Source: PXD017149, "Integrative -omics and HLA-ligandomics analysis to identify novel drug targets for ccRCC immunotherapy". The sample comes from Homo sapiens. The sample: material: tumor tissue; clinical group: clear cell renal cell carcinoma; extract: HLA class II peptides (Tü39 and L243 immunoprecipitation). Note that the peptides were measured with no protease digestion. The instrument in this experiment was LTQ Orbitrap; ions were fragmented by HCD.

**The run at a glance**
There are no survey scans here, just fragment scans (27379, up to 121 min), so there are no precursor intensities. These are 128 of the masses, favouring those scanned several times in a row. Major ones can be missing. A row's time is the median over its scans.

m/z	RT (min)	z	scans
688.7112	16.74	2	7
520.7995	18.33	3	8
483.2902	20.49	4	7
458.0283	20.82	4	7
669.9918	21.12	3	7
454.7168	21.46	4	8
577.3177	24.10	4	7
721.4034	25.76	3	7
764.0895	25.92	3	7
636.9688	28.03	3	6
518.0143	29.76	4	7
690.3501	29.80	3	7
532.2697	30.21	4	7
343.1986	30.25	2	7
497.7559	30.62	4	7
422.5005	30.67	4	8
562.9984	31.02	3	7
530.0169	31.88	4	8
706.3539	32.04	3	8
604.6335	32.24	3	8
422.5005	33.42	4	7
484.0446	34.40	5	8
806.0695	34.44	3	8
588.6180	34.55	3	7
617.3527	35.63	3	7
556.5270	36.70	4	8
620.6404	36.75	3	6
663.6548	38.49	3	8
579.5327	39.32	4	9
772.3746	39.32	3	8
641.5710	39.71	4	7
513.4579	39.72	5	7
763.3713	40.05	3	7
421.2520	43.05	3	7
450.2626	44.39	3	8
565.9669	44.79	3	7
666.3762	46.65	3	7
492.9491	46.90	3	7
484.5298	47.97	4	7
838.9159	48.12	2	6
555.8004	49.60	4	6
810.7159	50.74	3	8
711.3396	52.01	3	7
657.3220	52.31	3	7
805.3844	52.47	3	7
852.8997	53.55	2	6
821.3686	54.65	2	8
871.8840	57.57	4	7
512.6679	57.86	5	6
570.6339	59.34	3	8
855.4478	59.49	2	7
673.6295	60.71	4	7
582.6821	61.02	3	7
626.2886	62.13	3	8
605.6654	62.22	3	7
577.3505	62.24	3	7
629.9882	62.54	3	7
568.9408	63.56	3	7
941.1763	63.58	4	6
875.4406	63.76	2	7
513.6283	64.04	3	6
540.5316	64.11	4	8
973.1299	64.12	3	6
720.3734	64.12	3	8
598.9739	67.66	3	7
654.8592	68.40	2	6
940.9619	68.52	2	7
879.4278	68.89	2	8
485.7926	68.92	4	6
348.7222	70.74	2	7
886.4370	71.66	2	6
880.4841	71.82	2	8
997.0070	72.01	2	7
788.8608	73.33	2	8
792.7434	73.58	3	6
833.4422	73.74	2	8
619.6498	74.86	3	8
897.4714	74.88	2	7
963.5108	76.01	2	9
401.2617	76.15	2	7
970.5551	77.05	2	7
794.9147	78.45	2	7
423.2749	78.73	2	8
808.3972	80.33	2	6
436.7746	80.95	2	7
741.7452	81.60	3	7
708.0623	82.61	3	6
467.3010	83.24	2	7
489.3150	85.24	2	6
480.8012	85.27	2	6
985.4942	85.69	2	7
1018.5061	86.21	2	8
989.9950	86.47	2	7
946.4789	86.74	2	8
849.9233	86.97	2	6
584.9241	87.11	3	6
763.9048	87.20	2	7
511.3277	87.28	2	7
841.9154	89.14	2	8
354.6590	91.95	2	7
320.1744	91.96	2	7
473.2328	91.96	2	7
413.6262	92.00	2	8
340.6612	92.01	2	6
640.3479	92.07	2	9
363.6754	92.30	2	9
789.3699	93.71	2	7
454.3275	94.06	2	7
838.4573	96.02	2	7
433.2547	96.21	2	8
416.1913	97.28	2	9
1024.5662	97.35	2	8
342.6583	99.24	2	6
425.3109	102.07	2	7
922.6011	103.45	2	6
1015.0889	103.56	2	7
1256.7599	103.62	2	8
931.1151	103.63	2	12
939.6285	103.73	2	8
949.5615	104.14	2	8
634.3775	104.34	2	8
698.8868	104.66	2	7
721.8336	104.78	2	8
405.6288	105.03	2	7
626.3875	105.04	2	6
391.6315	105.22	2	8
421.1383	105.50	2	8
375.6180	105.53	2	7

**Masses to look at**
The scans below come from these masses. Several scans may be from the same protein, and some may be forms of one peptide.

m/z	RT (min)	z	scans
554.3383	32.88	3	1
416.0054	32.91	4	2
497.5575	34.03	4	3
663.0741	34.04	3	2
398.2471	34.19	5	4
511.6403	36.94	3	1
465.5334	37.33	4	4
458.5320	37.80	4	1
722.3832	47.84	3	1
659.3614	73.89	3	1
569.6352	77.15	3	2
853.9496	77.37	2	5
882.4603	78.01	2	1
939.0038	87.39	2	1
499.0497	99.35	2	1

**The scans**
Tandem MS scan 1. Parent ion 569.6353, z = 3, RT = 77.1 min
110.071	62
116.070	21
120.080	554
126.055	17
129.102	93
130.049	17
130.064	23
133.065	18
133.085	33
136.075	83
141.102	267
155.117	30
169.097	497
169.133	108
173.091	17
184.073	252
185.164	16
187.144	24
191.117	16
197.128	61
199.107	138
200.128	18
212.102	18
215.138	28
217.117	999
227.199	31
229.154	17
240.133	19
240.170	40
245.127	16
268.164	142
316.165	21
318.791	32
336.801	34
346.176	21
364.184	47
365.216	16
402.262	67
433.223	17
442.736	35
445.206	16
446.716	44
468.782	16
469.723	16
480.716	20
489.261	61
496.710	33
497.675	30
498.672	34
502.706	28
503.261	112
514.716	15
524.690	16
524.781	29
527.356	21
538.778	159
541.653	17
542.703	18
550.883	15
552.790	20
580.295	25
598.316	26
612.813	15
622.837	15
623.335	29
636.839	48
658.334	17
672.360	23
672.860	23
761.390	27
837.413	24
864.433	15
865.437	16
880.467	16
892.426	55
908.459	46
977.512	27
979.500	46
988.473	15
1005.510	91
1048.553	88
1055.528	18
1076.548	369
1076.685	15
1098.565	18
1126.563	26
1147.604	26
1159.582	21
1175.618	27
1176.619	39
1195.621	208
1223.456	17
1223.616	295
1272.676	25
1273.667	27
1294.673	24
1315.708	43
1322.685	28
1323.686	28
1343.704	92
Suggested sequence: APVPAFEGRSFLAFPT 90%
Fragment annotation:
120.080  F immonium
141.102  a2+
169.097  b2+
169.133  internal-PV-CO
197.128  internal-PV
199.107  y2-H2O+
217.117  y2+
240.170  a3+
245.127  internal-FP
268.164  b3+
316.165  internal-PAF
346.176  y3-H2O+
364.184  y3+
365.216  b4+
445.206  internal-PAFE
489.261  y9-H2O++
580.295  b11++
636.839  b12++
672.360  b13++
672.860  b13++ M+1
761.390  y14-NH3++
908.459  b9-NH3+
977.512  y9-H2O+
1159.582  b11+
1272.676  b12+
1315.708  a13+
1343.704  b13+

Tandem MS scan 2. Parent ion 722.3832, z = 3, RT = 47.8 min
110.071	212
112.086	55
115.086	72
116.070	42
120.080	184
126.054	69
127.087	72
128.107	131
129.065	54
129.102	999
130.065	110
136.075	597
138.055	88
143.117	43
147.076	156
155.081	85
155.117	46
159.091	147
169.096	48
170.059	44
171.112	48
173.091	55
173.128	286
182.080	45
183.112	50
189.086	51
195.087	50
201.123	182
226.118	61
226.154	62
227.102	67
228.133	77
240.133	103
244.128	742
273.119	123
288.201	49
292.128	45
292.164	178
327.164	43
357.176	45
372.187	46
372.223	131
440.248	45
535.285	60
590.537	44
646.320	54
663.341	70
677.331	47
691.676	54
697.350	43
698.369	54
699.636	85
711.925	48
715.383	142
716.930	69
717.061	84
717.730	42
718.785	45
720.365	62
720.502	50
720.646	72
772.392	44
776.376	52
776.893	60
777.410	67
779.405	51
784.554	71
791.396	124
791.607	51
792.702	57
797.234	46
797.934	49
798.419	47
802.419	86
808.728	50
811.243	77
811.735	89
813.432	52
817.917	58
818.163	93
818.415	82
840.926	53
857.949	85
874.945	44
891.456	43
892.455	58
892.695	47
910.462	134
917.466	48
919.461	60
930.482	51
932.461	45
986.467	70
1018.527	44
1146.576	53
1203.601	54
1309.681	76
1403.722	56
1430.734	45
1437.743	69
Suggested sequence: VTGNLQTQRYLEVQYKPQ 99%
Fragment annotation:
112.086  R-NH3 immonium
129.065  y1-H2O+
136.075  Y immonium
147.076  y1+
173.128  a2+
183.112  b2-H2O+
201.123  b2+
226.118  y2-H2O+
227.102  y2-NH3+
240.133  b3-H2O+
244.128  y2+
273.119  internal-TGN
357.176  internal-EVQ
372.187  b4+
372.223  y3+
535.285  y4+
646.320  y5-NH3+
663.341  y5+
697.350  b7-NH3+
891.456  y7+
1403.722  b12+

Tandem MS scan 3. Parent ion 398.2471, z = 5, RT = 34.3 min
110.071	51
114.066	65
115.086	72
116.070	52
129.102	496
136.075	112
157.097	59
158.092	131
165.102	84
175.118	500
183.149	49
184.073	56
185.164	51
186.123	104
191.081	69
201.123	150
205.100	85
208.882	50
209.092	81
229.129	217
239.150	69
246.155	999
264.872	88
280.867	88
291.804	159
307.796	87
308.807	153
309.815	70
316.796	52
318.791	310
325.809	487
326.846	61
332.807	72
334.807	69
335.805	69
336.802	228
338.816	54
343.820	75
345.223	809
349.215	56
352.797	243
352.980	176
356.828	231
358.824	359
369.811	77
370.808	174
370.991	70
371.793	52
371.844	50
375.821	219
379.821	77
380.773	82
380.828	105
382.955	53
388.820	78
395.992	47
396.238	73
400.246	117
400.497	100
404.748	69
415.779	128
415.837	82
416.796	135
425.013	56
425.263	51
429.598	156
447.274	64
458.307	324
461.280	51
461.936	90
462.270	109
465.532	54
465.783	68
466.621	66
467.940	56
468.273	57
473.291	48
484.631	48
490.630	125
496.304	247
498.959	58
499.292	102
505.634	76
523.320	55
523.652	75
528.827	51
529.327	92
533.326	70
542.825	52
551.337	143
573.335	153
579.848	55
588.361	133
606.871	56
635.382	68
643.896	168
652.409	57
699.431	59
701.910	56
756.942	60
Suggested sequence: KVRVWRYLKGKDLVAR 90%
Fragment annotation:
136.075  Y immonium
158.092  y1-NH3+
175.118  y1+
229.129  y2-NH3+
246.155  y2+
345.223  y3+
404.748  b6-NH3++
429.598  b10+++
458.307  y4+
462.270  internal-YLKG
542.825  b8-NH3++
551.337  b8++
573.335  y5+
606.871  b9-NH3++
635.382  b10-NH3++
643.896  b10++
699.431  b11-NH3++
756.942  b12-NH3++

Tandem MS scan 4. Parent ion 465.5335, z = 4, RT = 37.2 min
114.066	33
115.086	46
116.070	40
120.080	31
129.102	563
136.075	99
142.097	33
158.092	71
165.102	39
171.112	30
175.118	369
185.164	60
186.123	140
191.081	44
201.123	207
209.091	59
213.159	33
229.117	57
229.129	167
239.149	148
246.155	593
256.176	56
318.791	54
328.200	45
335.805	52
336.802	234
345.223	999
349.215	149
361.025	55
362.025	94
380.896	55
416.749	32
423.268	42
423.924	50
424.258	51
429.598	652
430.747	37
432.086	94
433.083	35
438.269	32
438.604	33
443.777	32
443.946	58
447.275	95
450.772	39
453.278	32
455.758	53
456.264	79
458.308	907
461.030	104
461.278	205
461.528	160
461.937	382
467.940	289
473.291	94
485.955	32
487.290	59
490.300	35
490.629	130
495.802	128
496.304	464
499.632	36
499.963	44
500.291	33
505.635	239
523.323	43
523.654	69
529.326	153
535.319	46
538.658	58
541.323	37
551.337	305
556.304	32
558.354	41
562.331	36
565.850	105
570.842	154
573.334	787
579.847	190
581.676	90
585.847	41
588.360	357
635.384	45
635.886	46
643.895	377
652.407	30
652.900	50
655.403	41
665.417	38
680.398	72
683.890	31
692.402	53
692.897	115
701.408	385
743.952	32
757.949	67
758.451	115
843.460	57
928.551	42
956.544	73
Against scan 3, this peptide measures about 128.09 Da lighter. The peaks in common include scan 3's y1+, y2+, y3+, y4+ and y5+. Moved by the same mass, divided by the ion's charge: that scan's b8++ to 487.290 (b7++ here), b10++ to 579.847 (b9++ here).
Suggested sequence: VRVWRYLKGKDLVAR 99%
Fragment annotation:
120.080  b2-NH3++
136.075  Y immonium
158.092  y1-NH3+
171.112  internal-VA
175.118  y1+
185.164  internal-LV-CO
186.123  internal-KG
201.123  internal-DL-CO
213.159  internal-LV
229.117  internal-DL
229.129  y2-NH3+
239.149  b2-NH3+
246.155  y2+
256.176  b2+
328.200  y3-NH3+
345.223  y3+
349.215  b5++
429.598  b10+++
430.747  b6++
443.777  y8++
458.308  y4+
461.030  precursor-H2O++++
461.278  precursor-NH3++++
461.528  precursor-NH3++++ M+1
467.940  b11+++
487.290  b7++
505.635  b12+++
535.319  y13+++
538.658  b13+++
541.323  b4+
551.337  b8++
556.304  y5-NH3+
570.842  b9-H2O++
573.334  y5+
579.847  b9++
635.384  b10-NH3++
635.886  b10-NH3++ M+1
643.895  b10++
680.398  b5-NH3+
692.402  b11-H2O++
692.897  b11-NH3++
701.408  b11++
757.949  b12++
758.451  y7+
843.460  b6-NH3+
956.544  b7-NH3+

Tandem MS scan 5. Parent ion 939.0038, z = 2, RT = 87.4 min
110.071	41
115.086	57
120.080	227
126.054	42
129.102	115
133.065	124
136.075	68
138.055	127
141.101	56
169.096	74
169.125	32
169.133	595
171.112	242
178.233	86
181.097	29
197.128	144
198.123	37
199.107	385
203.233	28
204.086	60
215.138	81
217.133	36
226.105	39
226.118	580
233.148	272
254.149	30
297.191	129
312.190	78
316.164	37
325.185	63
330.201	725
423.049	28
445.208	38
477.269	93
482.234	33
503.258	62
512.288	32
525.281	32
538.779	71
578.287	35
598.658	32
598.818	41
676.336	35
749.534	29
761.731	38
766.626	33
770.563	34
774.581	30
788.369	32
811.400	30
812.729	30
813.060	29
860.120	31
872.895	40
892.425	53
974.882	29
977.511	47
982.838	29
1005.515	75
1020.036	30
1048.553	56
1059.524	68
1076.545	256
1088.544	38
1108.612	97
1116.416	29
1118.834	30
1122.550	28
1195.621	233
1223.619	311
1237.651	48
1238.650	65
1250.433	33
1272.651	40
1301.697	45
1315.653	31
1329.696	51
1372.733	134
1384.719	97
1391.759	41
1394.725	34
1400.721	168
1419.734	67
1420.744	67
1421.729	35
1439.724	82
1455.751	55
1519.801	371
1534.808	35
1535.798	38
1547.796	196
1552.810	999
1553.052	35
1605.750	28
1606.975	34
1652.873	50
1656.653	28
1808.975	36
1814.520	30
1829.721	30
Suggested sequence: GAPVPAFEGRSFLAFPTL 99%
Fragment annotation:
120.080  F immonium
198.123  a3+
215.138  y2-H2O+
226.118  b3+
233.148  y2+
297.191  a4+
312.190  y3-H2O+
316.164  internal-PAF
325.185  b4+
330.201  y3+
445.208  internal-PAFE
477.269  y4+
512.288  internal-PVPAF
1108.612  y10+
1237.651  y11+
1238.650  y11+ M+1
1301.697  a13+
1329.696  b13+
1372.733  a14+
1384.719  y12+
1400.721  b14+
1455.751  y13+
1519.801  a15+
1534.808  y14-H2O+
1535.798  y14-H2O+ M+1
1547.796  b15+
1552.810  y14+

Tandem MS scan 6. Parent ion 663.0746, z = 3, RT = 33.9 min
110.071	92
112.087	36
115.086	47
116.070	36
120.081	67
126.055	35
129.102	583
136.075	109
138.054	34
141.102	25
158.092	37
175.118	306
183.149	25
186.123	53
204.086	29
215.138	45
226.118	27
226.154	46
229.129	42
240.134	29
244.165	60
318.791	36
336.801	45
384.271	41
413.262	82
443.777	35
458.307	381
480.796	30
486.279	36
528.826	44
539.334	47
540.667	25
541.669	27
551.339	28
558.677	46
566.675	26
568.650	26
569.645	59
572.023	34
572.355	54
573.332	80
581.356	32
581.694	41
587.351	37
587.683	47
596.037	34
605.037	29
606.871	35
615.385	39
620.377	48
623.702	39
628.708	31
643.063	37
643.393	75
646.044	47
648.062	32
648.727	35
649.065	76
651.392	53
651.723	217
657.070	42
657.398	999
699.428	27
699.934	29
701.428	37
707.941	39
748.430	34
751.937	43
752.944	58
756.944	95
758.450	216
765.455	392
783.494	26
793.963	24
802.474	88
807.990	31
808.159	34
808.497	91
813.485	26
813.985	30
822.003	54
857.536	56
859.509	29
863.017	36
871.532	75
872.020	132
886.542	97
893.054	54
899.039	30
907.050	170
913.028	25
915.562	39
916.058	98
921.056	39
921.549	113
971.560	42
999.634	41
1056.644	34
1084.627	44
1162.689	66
Same neutral mass as scan 3, in a different charge state and at about the same time. Shared peaks include scan 3's b8++, y1+, y4+ and y5+.
Suggested sequence: KVRVWRYLKGKDLVAR 99%
Fragment annotation:
112.087  R-NH3 immonium
136.075  Y immonium
158.092  y1-NH3+
175.118  y1+
186.123  internal-KG
229.129  y2-NH3+
384.271  b3+
413.262  b6++
443.777  y8++
458.307  y4+
486.279  b7-NH3++
551.339  b8++
573.332  y5+
587.351  y14+++
587.683  y14+++ M+1
606.871  b9-NH3++
615.385  b9++
620.377  y15+++
651.392  y11-NH3++
657.070  precursor-H2O+++
657.398  precursor-NH3+++
699.428  b11-NH3++
699.934  b11-NH3++ M+1
701.428  y6+
707.941  b11++
752.944  y12++
756.944  b12-NH3++
758.450  y7+
765.455  b12++
793.963  y13-NH3++
802.474  y13++
808.497  b6-NH3+
813.485  b13-NH3++
813.985  b13-NH3++ M+1
822.003  b13++
863.017  b14-NH3++
871.532  b14++
872.020  y14-NH3++
886.542  y8+
907.050  b15++
921.056  y15-H2O++
921.549  y15-NH3++
971.560  b7-NH3+
999.634  y9+
1162.689  y10+

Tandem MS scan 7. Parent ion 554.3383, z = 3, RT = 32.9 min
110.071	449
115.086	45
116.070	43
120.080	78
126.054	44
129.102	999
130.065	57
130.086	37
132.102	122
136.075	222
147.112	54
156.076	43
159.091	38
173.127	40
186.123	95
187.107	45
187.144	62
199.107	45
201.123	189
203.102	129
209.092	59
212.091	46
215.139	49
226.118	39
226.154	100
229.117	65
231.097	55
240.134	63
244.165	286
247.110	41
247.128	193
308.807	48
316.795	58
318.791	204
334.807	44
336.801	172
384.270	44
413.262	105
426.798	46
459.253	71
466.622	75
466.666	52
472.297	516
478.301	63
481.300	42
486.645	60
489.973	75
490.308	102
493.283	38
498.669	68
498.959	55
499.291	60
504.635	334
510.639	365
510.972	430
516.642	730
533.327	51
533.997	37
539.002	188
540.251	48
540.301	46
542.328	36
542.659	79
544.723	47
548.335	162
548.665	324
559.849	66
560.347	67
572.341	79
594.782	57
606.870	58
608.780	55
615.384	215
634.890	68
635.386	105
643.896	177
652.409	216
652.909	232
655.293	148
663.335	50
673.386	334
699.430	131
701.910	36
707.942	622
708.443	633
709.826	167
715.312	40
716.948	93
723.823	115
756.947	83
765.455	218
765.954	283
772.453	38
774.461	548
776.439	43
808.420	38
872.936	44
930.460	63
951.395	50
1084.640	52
Against scan 3, the neutral mass is about 326.21 Da lighter. Recurring here: scan 3's b10++. Shifted by that mass: scan 3's y4+ to 132.102 (y1+ here), y5+ to 247.128 (y2+ here).
Suggested sequence: KVRVWRYLKGKDL 99%
Fragment annotation:
132.102  y1+
136.075  Y immonium
159.091  W immonium
229.117  y2-H2O+
247.128  y2+
384.270  b3+
413.262  b6++
542.328  y5-H2O+
548.335  precursor-H2O+++
548.665  precursor-NH3+++
606.870  b9-NH3++
615.384  b9++
634.890  b10-H2O++
635.386  b10-NH3++
643.896  b10++
699.430  b11-NH3++
707.942  b11++
708.443  b11++ M+1
756.947  b12-NH3++
765.455  b12++
765.954  b12++ M+1
1084.640  b8-NH3+
Probable co-eluting peptide: TEKDEYACRVNHVTLSQPK, charge 4, m/z 555.28; its peaks: y1+ 147.112, b2+ 231.097, y2+ 244.165, y4+ 459.253, y5+ 572.341, y6+ 673.386, y7+ 772.453

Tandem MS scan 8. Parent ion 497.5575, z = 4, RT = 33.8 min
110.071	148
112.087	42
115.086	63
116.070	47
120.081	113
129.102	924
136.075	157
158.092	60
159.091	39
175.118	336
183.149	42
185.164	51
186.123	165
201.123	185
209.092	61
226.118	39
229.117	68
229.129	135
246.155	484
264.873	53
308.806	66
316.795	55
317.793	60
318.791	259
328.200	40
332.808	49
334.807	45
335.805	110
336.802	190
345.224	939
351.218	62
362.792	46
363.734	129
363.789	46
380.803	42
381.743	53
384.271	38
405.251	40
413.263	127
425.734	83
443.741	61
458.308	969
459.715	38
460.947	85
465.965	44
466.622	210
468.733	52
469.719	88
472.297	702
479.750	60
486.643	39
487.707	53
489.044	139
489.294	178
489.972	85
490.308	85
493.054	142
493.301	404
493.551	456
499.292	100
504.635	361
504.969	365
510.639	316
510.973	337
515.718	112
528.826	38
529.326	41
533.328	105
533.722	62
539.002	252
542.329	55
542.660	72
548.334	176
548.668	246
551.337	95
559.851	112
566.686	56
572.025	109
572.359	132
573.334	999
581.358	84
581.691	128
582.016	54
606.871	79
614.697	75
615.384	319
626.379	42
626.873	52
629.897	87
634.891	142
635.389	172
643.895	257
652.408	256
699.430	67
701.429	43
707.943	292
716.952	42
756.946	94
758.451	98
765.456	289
Same neutral mass as scan 6, at another charge and at about the same time. The peaks in common include scan 6's b9++, b11++, b12++, y1+, y4+, y5+, y6+ and y7+.
Suggested sequence: KVRVWRYLKGKDLVAR 99%
Fragment annotation:
112.087  R-NH3 immonium
136.075  Y immonium
158.092  y1-NH3+
159.091  W immonium
175.118  y1+
186.123  internal-KG
201.123  internal-DL-CO
229.117  internal-DL
229.129  y2-NH3+
246.155  y2+
328.200  y3-NH3+
345.224  y3+
351.218  y6++
384.271  b3+
405.251  internal-YLK
413.263  b6++
458.308  y4+
472.297  b11+++
493.054  precursor-H2O++++
493.301  precursor-NH3++++
493.551  precursor-NH3++++ M+1
510.639  b12+++
510.973  b12+++ M+1
542.329  b8-H2O++
548.334  b13+++
548.668  b13+++ M+1
551.337  b8++
573.334  y5+
581.358  b14+++
581.691  b14+++ M+1
606.871  b9-NH3++
615.384  b9++
634.891  b10-H2O++
635.389  b10-H2O++ M+1
643.895  b10++
699.430  b11-NH3++
701.429  y6+
707.943  b11++
756.946  b12-NH3++
758.451  y7+
765.456  b12++

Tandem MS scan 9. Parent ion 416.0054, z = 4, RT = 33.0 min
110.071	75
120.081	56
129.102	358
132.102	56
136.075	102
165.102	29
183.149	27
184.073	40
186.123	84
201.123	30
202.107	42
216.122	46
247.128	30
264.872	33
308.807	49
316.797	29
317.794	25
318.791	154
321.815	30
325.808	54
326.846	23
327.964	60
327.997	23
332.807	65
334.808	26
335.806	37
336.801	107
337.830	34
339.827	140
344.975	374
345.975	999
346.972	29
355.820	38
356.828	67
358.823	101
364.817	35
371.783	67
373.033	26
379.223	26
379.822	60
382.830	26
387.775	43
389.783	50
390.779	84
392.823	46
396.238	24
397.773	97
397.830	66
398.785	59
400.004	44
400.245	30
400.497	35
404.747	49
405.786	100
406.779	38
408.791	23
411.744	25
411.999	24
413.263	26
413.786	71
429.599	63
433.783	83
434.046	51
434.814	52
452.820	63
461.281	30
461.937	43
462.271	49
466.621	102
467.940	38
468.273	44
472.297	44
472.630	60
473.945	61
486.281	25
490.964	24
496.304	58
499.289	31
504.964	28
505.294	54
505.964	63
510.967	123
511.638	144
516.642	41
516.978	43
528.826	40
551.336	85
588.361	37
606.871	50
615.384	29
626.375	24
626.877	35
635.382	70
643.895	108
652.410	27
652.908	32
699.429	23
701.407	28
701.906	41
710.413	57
Same neutral mass as scan 7, at another charge and at about the same time. The peaks in common include scan 7's b6++, b9++, b10++, y1+ and y2+.
Suggested sequence: KVRVWRYLKGKDL 90%
Fragment annotation:
132.102  y1+
136.075  Y immonium
247.128  y2+
404.747  b6-NH3++
411.744  precursor-NH3++++
411.999  precursor-NH3++++ M+1
413.263  b6++
429.599  b10+++
472.297  b11+++
472.630  b11+++ M+1
486.281  b7-NH3++
511.638  y12+++
551.336  b8++
606.871  b9-NH3++
615.384  b9++
635.382  b10-NH3++
643.895  b10++
699.429  b11-NH3++

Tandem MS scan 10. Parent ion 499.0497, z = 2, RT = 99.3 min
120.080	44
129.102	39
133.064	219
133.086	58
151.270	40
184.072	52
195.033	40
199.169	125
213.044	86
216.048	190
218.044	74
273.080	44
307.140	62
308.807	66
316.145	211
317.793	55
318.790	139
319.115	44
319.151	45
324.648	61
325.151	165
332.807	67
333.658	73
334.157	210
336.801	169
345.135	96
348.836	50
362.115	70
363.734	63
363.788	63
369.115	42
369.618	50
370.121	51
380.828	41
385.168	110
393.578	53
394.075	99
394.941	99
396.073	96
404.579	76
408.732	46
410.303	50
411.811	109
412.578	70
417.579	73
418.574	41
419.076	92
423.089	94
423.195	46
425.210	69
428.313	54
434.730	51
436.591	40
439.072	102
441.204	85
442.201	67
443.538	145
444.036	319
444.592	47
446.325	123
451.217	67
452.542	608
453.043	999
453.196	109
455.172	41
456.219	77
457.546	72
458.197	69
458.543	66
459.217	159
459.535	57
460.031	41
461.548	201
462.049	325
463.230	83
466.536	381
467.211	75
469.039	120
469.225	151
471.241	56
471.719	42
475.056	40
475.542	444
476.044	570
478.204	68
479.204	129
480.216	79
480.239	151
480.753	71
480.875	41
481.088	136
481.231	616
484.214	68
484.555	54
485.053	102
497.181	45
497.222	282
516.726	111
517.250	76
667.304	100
Suggested sequence: not identified

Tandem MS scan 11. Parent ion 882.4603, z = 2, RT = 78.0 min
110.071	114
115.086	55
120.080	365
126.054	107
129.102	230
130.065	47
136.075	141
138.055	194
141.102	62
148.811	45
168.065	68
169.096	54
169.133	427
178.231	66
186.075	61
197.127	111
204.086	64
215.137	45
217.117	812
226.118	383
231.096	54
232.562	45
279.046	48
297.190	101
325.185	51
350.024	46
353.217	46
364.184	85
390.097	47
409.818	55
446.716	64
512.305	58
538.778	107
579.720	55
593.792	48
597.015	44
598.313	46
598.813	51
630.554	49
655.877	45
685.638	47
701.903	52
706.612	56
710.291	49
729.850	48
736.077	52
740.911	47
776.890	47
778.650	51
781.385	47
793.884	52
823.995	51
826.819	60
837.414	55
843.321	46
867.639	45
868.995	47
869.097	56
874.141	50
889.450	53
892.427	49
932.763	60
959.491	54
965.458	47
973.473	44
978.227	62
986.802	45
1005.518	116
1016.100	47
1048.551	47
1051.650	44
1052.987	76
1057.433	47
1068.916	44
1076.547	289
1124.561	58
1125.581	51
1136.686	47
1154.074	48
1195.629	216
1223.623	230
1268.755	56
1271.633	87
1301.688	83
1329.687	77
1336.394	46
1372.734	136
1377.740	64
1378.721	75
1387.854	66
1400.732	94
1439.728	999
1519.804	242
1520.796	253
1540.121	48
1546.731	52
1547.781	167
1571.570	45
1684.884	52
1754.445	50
Against scan 1, this peptide measures about 57.02 Da heavier. Shared peaks include that scan's y2+ and y3+. Moved by the same mass: scan 1's b2+ to 226.118 (b3+ here), b3+ to 325.185 (b4+ here), b12+ to 1329.687 (b13+ here), b13+ to 1400.732 (b14+ here).
Suggested sequence: GAPVPAFEGRSFLAFPT 90%
Fragment annotation:
120.080  F immonium
217.117  y2+
226.118  b3+
297.190  a4+
325.185  b4+
364.184  y3+
1124.561  y10+
1271.633  y11+
1301.688  a13+
1329.687  b13+
1372.734  a14+
1400.732  b14+
1439.728  y13+
1519.804  a15+
1520.796  y14-H2O+
1547.781  b15+

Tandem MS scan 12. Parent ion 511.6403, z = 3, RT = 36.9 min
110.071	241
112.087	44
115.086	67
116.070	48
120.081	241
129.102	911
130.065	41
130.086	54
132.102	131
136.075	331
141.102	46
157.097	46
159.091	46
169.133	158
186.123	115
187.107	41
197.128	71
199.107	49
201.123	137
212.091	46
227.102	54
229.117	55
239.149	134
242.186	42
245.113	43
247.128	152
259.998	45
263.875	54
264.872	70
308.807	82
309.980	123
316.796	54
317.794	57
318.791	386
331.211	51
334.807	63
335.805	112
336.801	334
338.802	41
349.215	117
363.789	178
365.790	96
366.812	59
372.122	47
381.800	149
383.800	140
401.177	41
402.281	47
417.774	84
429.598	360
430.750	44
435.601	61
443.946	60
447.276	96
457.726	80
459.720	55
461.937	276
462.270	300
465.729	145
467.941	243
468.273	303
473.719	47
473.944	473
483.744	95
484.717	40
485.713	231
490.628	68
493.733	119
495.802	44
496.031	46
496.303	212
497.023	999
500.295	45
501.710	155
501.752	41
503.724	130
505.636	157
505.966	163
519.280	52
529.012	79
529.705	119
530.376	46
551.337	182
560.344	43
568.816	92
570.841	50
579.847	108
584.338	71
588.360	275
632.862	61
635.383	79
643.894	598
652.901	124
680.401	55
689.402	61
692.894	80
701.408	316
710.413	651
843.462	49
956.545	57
Against scan 9, the neutral mass is about 128.09 Da lighter. Shared peaks include that scan's y1+ and y2+. Shifted by that mass, divided by the ion's charge: that scan's b6++ to 349.215 (b5++ here), b9++ to 551.337 (b8++ here), b10++ to 579.847 (b9++ here).
Suggested sequence: VRVWRYLKGKDL 99%
Fragment annotation:
112.087  R-NH3 immonium
120.081  b2-NH3++
132.102  y1+
136.075  Y immonium
159.091  W immonium
229.117  y2-H2O+
239.149  b2-NH3+
247.128  y2+
349.215  b5++
430.750  b6++
462.270  internal-YLKG
505.636  precursor-H2O+++
505.966  precursor-NH3+++
551.337  b8++
560.344  y5+
570.841  b9-H2O++
579.847  b9++
635.383  b10-NH3++
643.894  b10++
680.401  b5-NH3+
692.894  b11-NH3++
701.408  b11++
843.462  b6-NH3+
956.545  b7-NH3+

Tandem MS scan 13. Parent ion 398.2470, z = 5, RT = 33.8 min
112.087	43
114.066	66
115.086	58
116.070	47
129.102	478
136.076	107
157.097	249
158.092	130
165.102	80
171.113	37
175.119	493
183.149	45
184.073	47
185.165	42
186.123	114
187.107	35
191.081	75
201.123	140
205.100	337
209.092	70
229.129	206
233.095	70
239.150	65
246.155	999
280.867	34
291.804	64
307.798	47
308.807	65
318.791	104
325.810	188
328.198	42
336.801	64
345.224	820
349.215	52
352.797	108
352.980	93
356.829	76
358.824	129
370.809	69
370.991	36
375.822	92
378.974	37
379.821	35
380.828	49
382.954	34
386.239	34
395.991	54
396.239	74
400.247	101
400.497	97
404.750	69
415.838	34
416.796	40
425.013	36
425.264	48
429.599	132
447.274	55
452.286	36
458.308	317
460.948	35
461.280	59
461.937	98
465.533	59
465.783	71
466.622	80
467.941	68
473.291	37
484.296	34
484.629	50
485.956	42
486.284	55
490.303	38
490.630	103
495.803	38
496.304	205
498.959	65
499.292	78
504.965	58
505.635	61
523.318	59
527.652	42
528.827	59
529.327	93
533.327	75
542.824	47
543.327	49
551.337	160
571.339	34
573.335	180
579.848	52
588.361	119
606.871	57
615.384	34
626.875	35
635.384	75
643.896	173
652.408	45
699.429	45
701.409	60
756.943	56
Same precursor as scan 3 and at about the same time. Recurring here: scan 3's b8++, b10++, b10+++, y1+, y2+, y3+, y4+ and y5+.
Suggested sequence: KVRVWRYLKGKDLVAR 99%
Fragment annotation:
112.087  R-NH3 immonium
136.076  Y immonium
158.092  y1-NH3+
171.113  internal-VA
175.119  y1+
186.123  internal-KG
229.129  y2-NH3+
246.155  y2+
328.198  y3-NH3+
345.224  y3+
404.750  b6-NH3++
429.599  b10+++
458.308  y4+
486.284  b7-NH3++
542.824  b8-NH3++
543.327  b8-NH3++ M+1
551.337  b8++
573.335  y5+
606.871  b9-NH3++
615.384  b9++
635.384  b10-NH3++
643.896  b10++
699.429  b11-NH3++
756.943  b12-NH3++

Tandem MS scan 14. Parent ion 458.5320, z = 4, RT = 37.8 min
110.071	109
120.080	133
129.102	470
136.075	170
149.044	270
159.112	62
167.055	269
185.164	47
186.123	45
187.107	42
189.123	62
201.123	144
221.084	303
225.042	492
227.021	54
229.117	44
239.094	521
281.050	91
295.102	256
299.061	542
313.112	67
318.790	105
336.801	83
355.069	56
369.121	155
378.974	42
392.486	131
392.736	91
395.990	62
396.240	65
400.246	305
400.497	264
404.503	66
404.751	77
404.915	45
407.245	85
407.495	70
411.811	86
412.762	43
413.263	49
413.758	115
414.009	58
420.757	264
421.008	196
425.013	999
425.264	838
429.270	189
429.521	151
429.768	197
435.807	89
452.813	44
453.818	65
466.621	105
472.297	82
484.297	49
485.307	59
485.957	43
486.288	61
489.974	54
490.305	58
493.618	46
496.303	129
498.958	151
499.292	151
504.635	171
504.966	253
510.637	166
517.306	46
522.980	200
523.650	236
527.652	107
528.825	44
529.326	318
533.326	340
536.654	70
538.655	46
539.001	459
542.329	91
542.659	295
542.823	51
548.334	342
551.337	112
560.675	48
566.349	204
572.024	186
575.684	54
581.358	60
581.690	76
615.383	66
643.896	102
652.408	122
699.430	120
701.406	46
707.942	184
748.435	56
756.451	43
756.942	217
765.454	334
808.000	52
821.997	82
Relative to scan 13, the neutral mass is about 156.10 Da lighter. The peaks in common include scan 13's b8++, b9++ and b10++. Moved by the same mass: that scan's y3+ to 189.123 (y2+ here).
Suggested sequence: KVRVWRYLKGKDLVA 99%
Fragment annotation:
136.075  Y immonium
189.123  y2+
404.751  b6-NH3++
413.263  b6++
413.758  y8-NH3++
472.297  b11+++
510.637  b12+++
542.329  b8-H2O++
542.823  b8-NH3++
548.334  b13+++
551.337  b8++
581.358  b14+++
581.690  b14+++ M+1
615.383  b9++
643.896  b10++
699.430  b11-NH3++
707.942  b11++
756.451  b12-H2O++
756.942  b12-NH3++
765.454  b12++
821.997  b13++

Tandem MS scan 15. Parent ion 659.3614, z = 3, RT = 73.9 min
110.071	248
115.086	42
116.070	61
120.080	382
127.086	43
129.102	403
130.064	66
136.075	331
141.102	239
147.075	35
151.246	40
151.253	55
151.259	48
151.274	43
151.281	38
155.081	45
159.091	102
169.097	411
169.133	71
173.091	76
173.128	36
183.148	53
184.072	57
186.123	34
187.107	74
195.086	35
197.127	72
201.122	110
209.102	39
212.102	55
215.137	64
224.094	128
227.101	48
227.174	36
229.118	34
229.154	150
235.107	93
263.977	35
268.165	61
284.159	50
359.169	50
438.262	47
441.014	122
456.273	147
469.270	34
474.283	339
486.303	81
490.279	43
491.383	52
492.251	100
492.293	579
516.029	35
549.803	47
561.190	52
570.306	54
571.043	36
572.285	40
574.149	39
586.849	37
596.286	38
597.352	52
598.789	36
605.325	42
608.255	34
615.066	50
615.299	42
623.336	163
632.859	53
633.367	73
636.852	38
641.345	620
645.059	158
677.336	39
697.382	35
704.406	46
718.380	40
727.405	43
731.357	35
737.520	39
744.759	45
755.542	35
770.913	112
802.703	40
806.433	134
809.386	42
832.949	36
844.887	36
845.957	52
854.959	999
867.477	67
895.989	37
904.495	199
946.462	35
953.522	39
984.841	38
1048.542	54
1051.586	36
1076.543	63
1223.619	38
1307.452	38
Relative to scan 1, the neutral mass is about 269.18 Da heavier. The peaks in common include scan 1's b2+ and b3+. Moved by the same mass: scan 1's y2+ to 486.303 (y4+ here), y3+ to 633.367 (y5+ here).
Suggested sequence: APVPAFEGRSFLAFPTLR 99%
Fragment annotation:
120.080  F immonium
141.102  a2+
169.097  b2+
186.123  y3-H2O++
268.165  b3+
469.270  y4-NH3+
486.303  y4+
570.306  y15+++
632.859  y11++
633.367  y5+
697.382  y12++
704.406  y6+
770.913  y13++
806.433  y14++
845.957  y15-H2O++
854.959  y15++
895.989  y16-NH3++
904.495  y16++
1051.586  y9+

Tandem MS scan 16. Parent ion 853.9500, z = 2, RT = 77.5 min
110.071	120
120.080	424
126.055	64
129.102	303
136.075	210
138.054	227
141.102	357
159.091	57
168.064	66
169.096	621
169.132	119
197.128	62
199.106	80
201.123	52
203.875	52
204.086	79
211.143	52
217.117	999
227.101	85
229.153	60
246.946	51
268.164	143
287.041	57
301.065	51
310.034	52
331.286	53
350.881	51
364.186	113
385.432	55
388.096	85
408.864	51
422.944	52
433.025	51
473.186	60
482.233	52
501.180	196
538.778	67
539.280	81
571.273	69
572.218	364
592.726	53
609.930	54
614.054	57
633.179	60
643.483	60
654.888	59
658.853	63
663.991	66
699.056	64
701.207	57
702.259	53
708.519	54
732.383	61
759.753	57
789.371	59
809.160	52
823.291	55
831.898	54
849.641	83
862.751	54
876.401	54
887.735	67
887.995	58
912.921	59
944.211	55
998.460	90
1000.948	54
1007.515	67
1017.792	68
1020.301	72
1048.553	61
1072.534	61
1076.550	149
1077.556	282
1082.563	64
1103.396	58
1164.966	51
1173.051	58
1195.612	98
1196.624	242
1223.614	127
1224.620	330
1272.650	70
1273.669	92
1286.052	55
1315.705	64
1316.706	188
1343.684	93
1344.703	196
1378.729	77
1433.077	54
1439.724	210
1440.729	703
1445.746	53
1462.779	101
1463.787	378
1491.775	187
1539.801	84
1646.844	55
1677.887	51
Same neutral mass as scan 1, in a different charge state and at about the same time. Shared peaks include that scan's b2+, b3+, y2+ and y3+.
Suggested sequence: APVPAFEGRSFLAFPT 90%
Fragment annotation:
120.080  F immonium
141.102  a2+
169.096  b2+
199.106  y2-H2O+
217.117  y2+
268.164  b3+
364.186  y3+
1439.724  y13+

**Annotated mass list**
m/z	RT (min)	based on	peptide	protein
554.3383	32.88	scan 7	KVRVWRYLKGKDL	AGRN
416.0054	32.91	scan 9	KVRVWRYLKGKDL	AGRN
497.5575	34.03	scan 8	KVRVWRYLKGKDLVAR	AGRN
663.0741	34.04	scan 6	KVRVWRYLKGKDLVAR	AGRN
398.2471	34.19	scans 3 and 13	KVRVWRYLKGKDLVAR	AGRN
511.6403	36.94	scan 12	VRVWRYLKGKDL	AGRN
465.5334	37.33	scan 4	VRVWRYLKGKDLVAR	AGRN
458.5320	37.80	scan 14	KVRVWRYLKGKDLVA	AGRN
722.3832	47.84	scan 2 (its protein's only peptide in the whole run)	VTGNLQTQRYLEVQYKPQ	CADM1 (rests on one peptide)
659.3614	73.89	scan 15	APVPAFEGRSFLAFPTLR	AGRN
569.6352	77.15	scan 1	APVPAFEGRSFLAFPT	AGRN
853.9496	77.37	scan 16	APVPAFEGRSFLAFPT	AGRN
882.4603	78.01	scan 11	GAPVPAFEGRSFLAFPT	AGRN
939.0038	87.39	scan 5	GAPVPAFEGRSFLAFPTL	AGRN
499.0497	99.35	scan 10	unknown	-

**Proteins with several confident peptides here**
- Scans 1, 3, 4, 5, 6, 7, 8, 9, 11, 12, 13, 14, 15 and 16: 9 peptides of Agrin (AGRN, O00468). These scans cover residues 67-82 and 1371-1389 of its 2068 residues.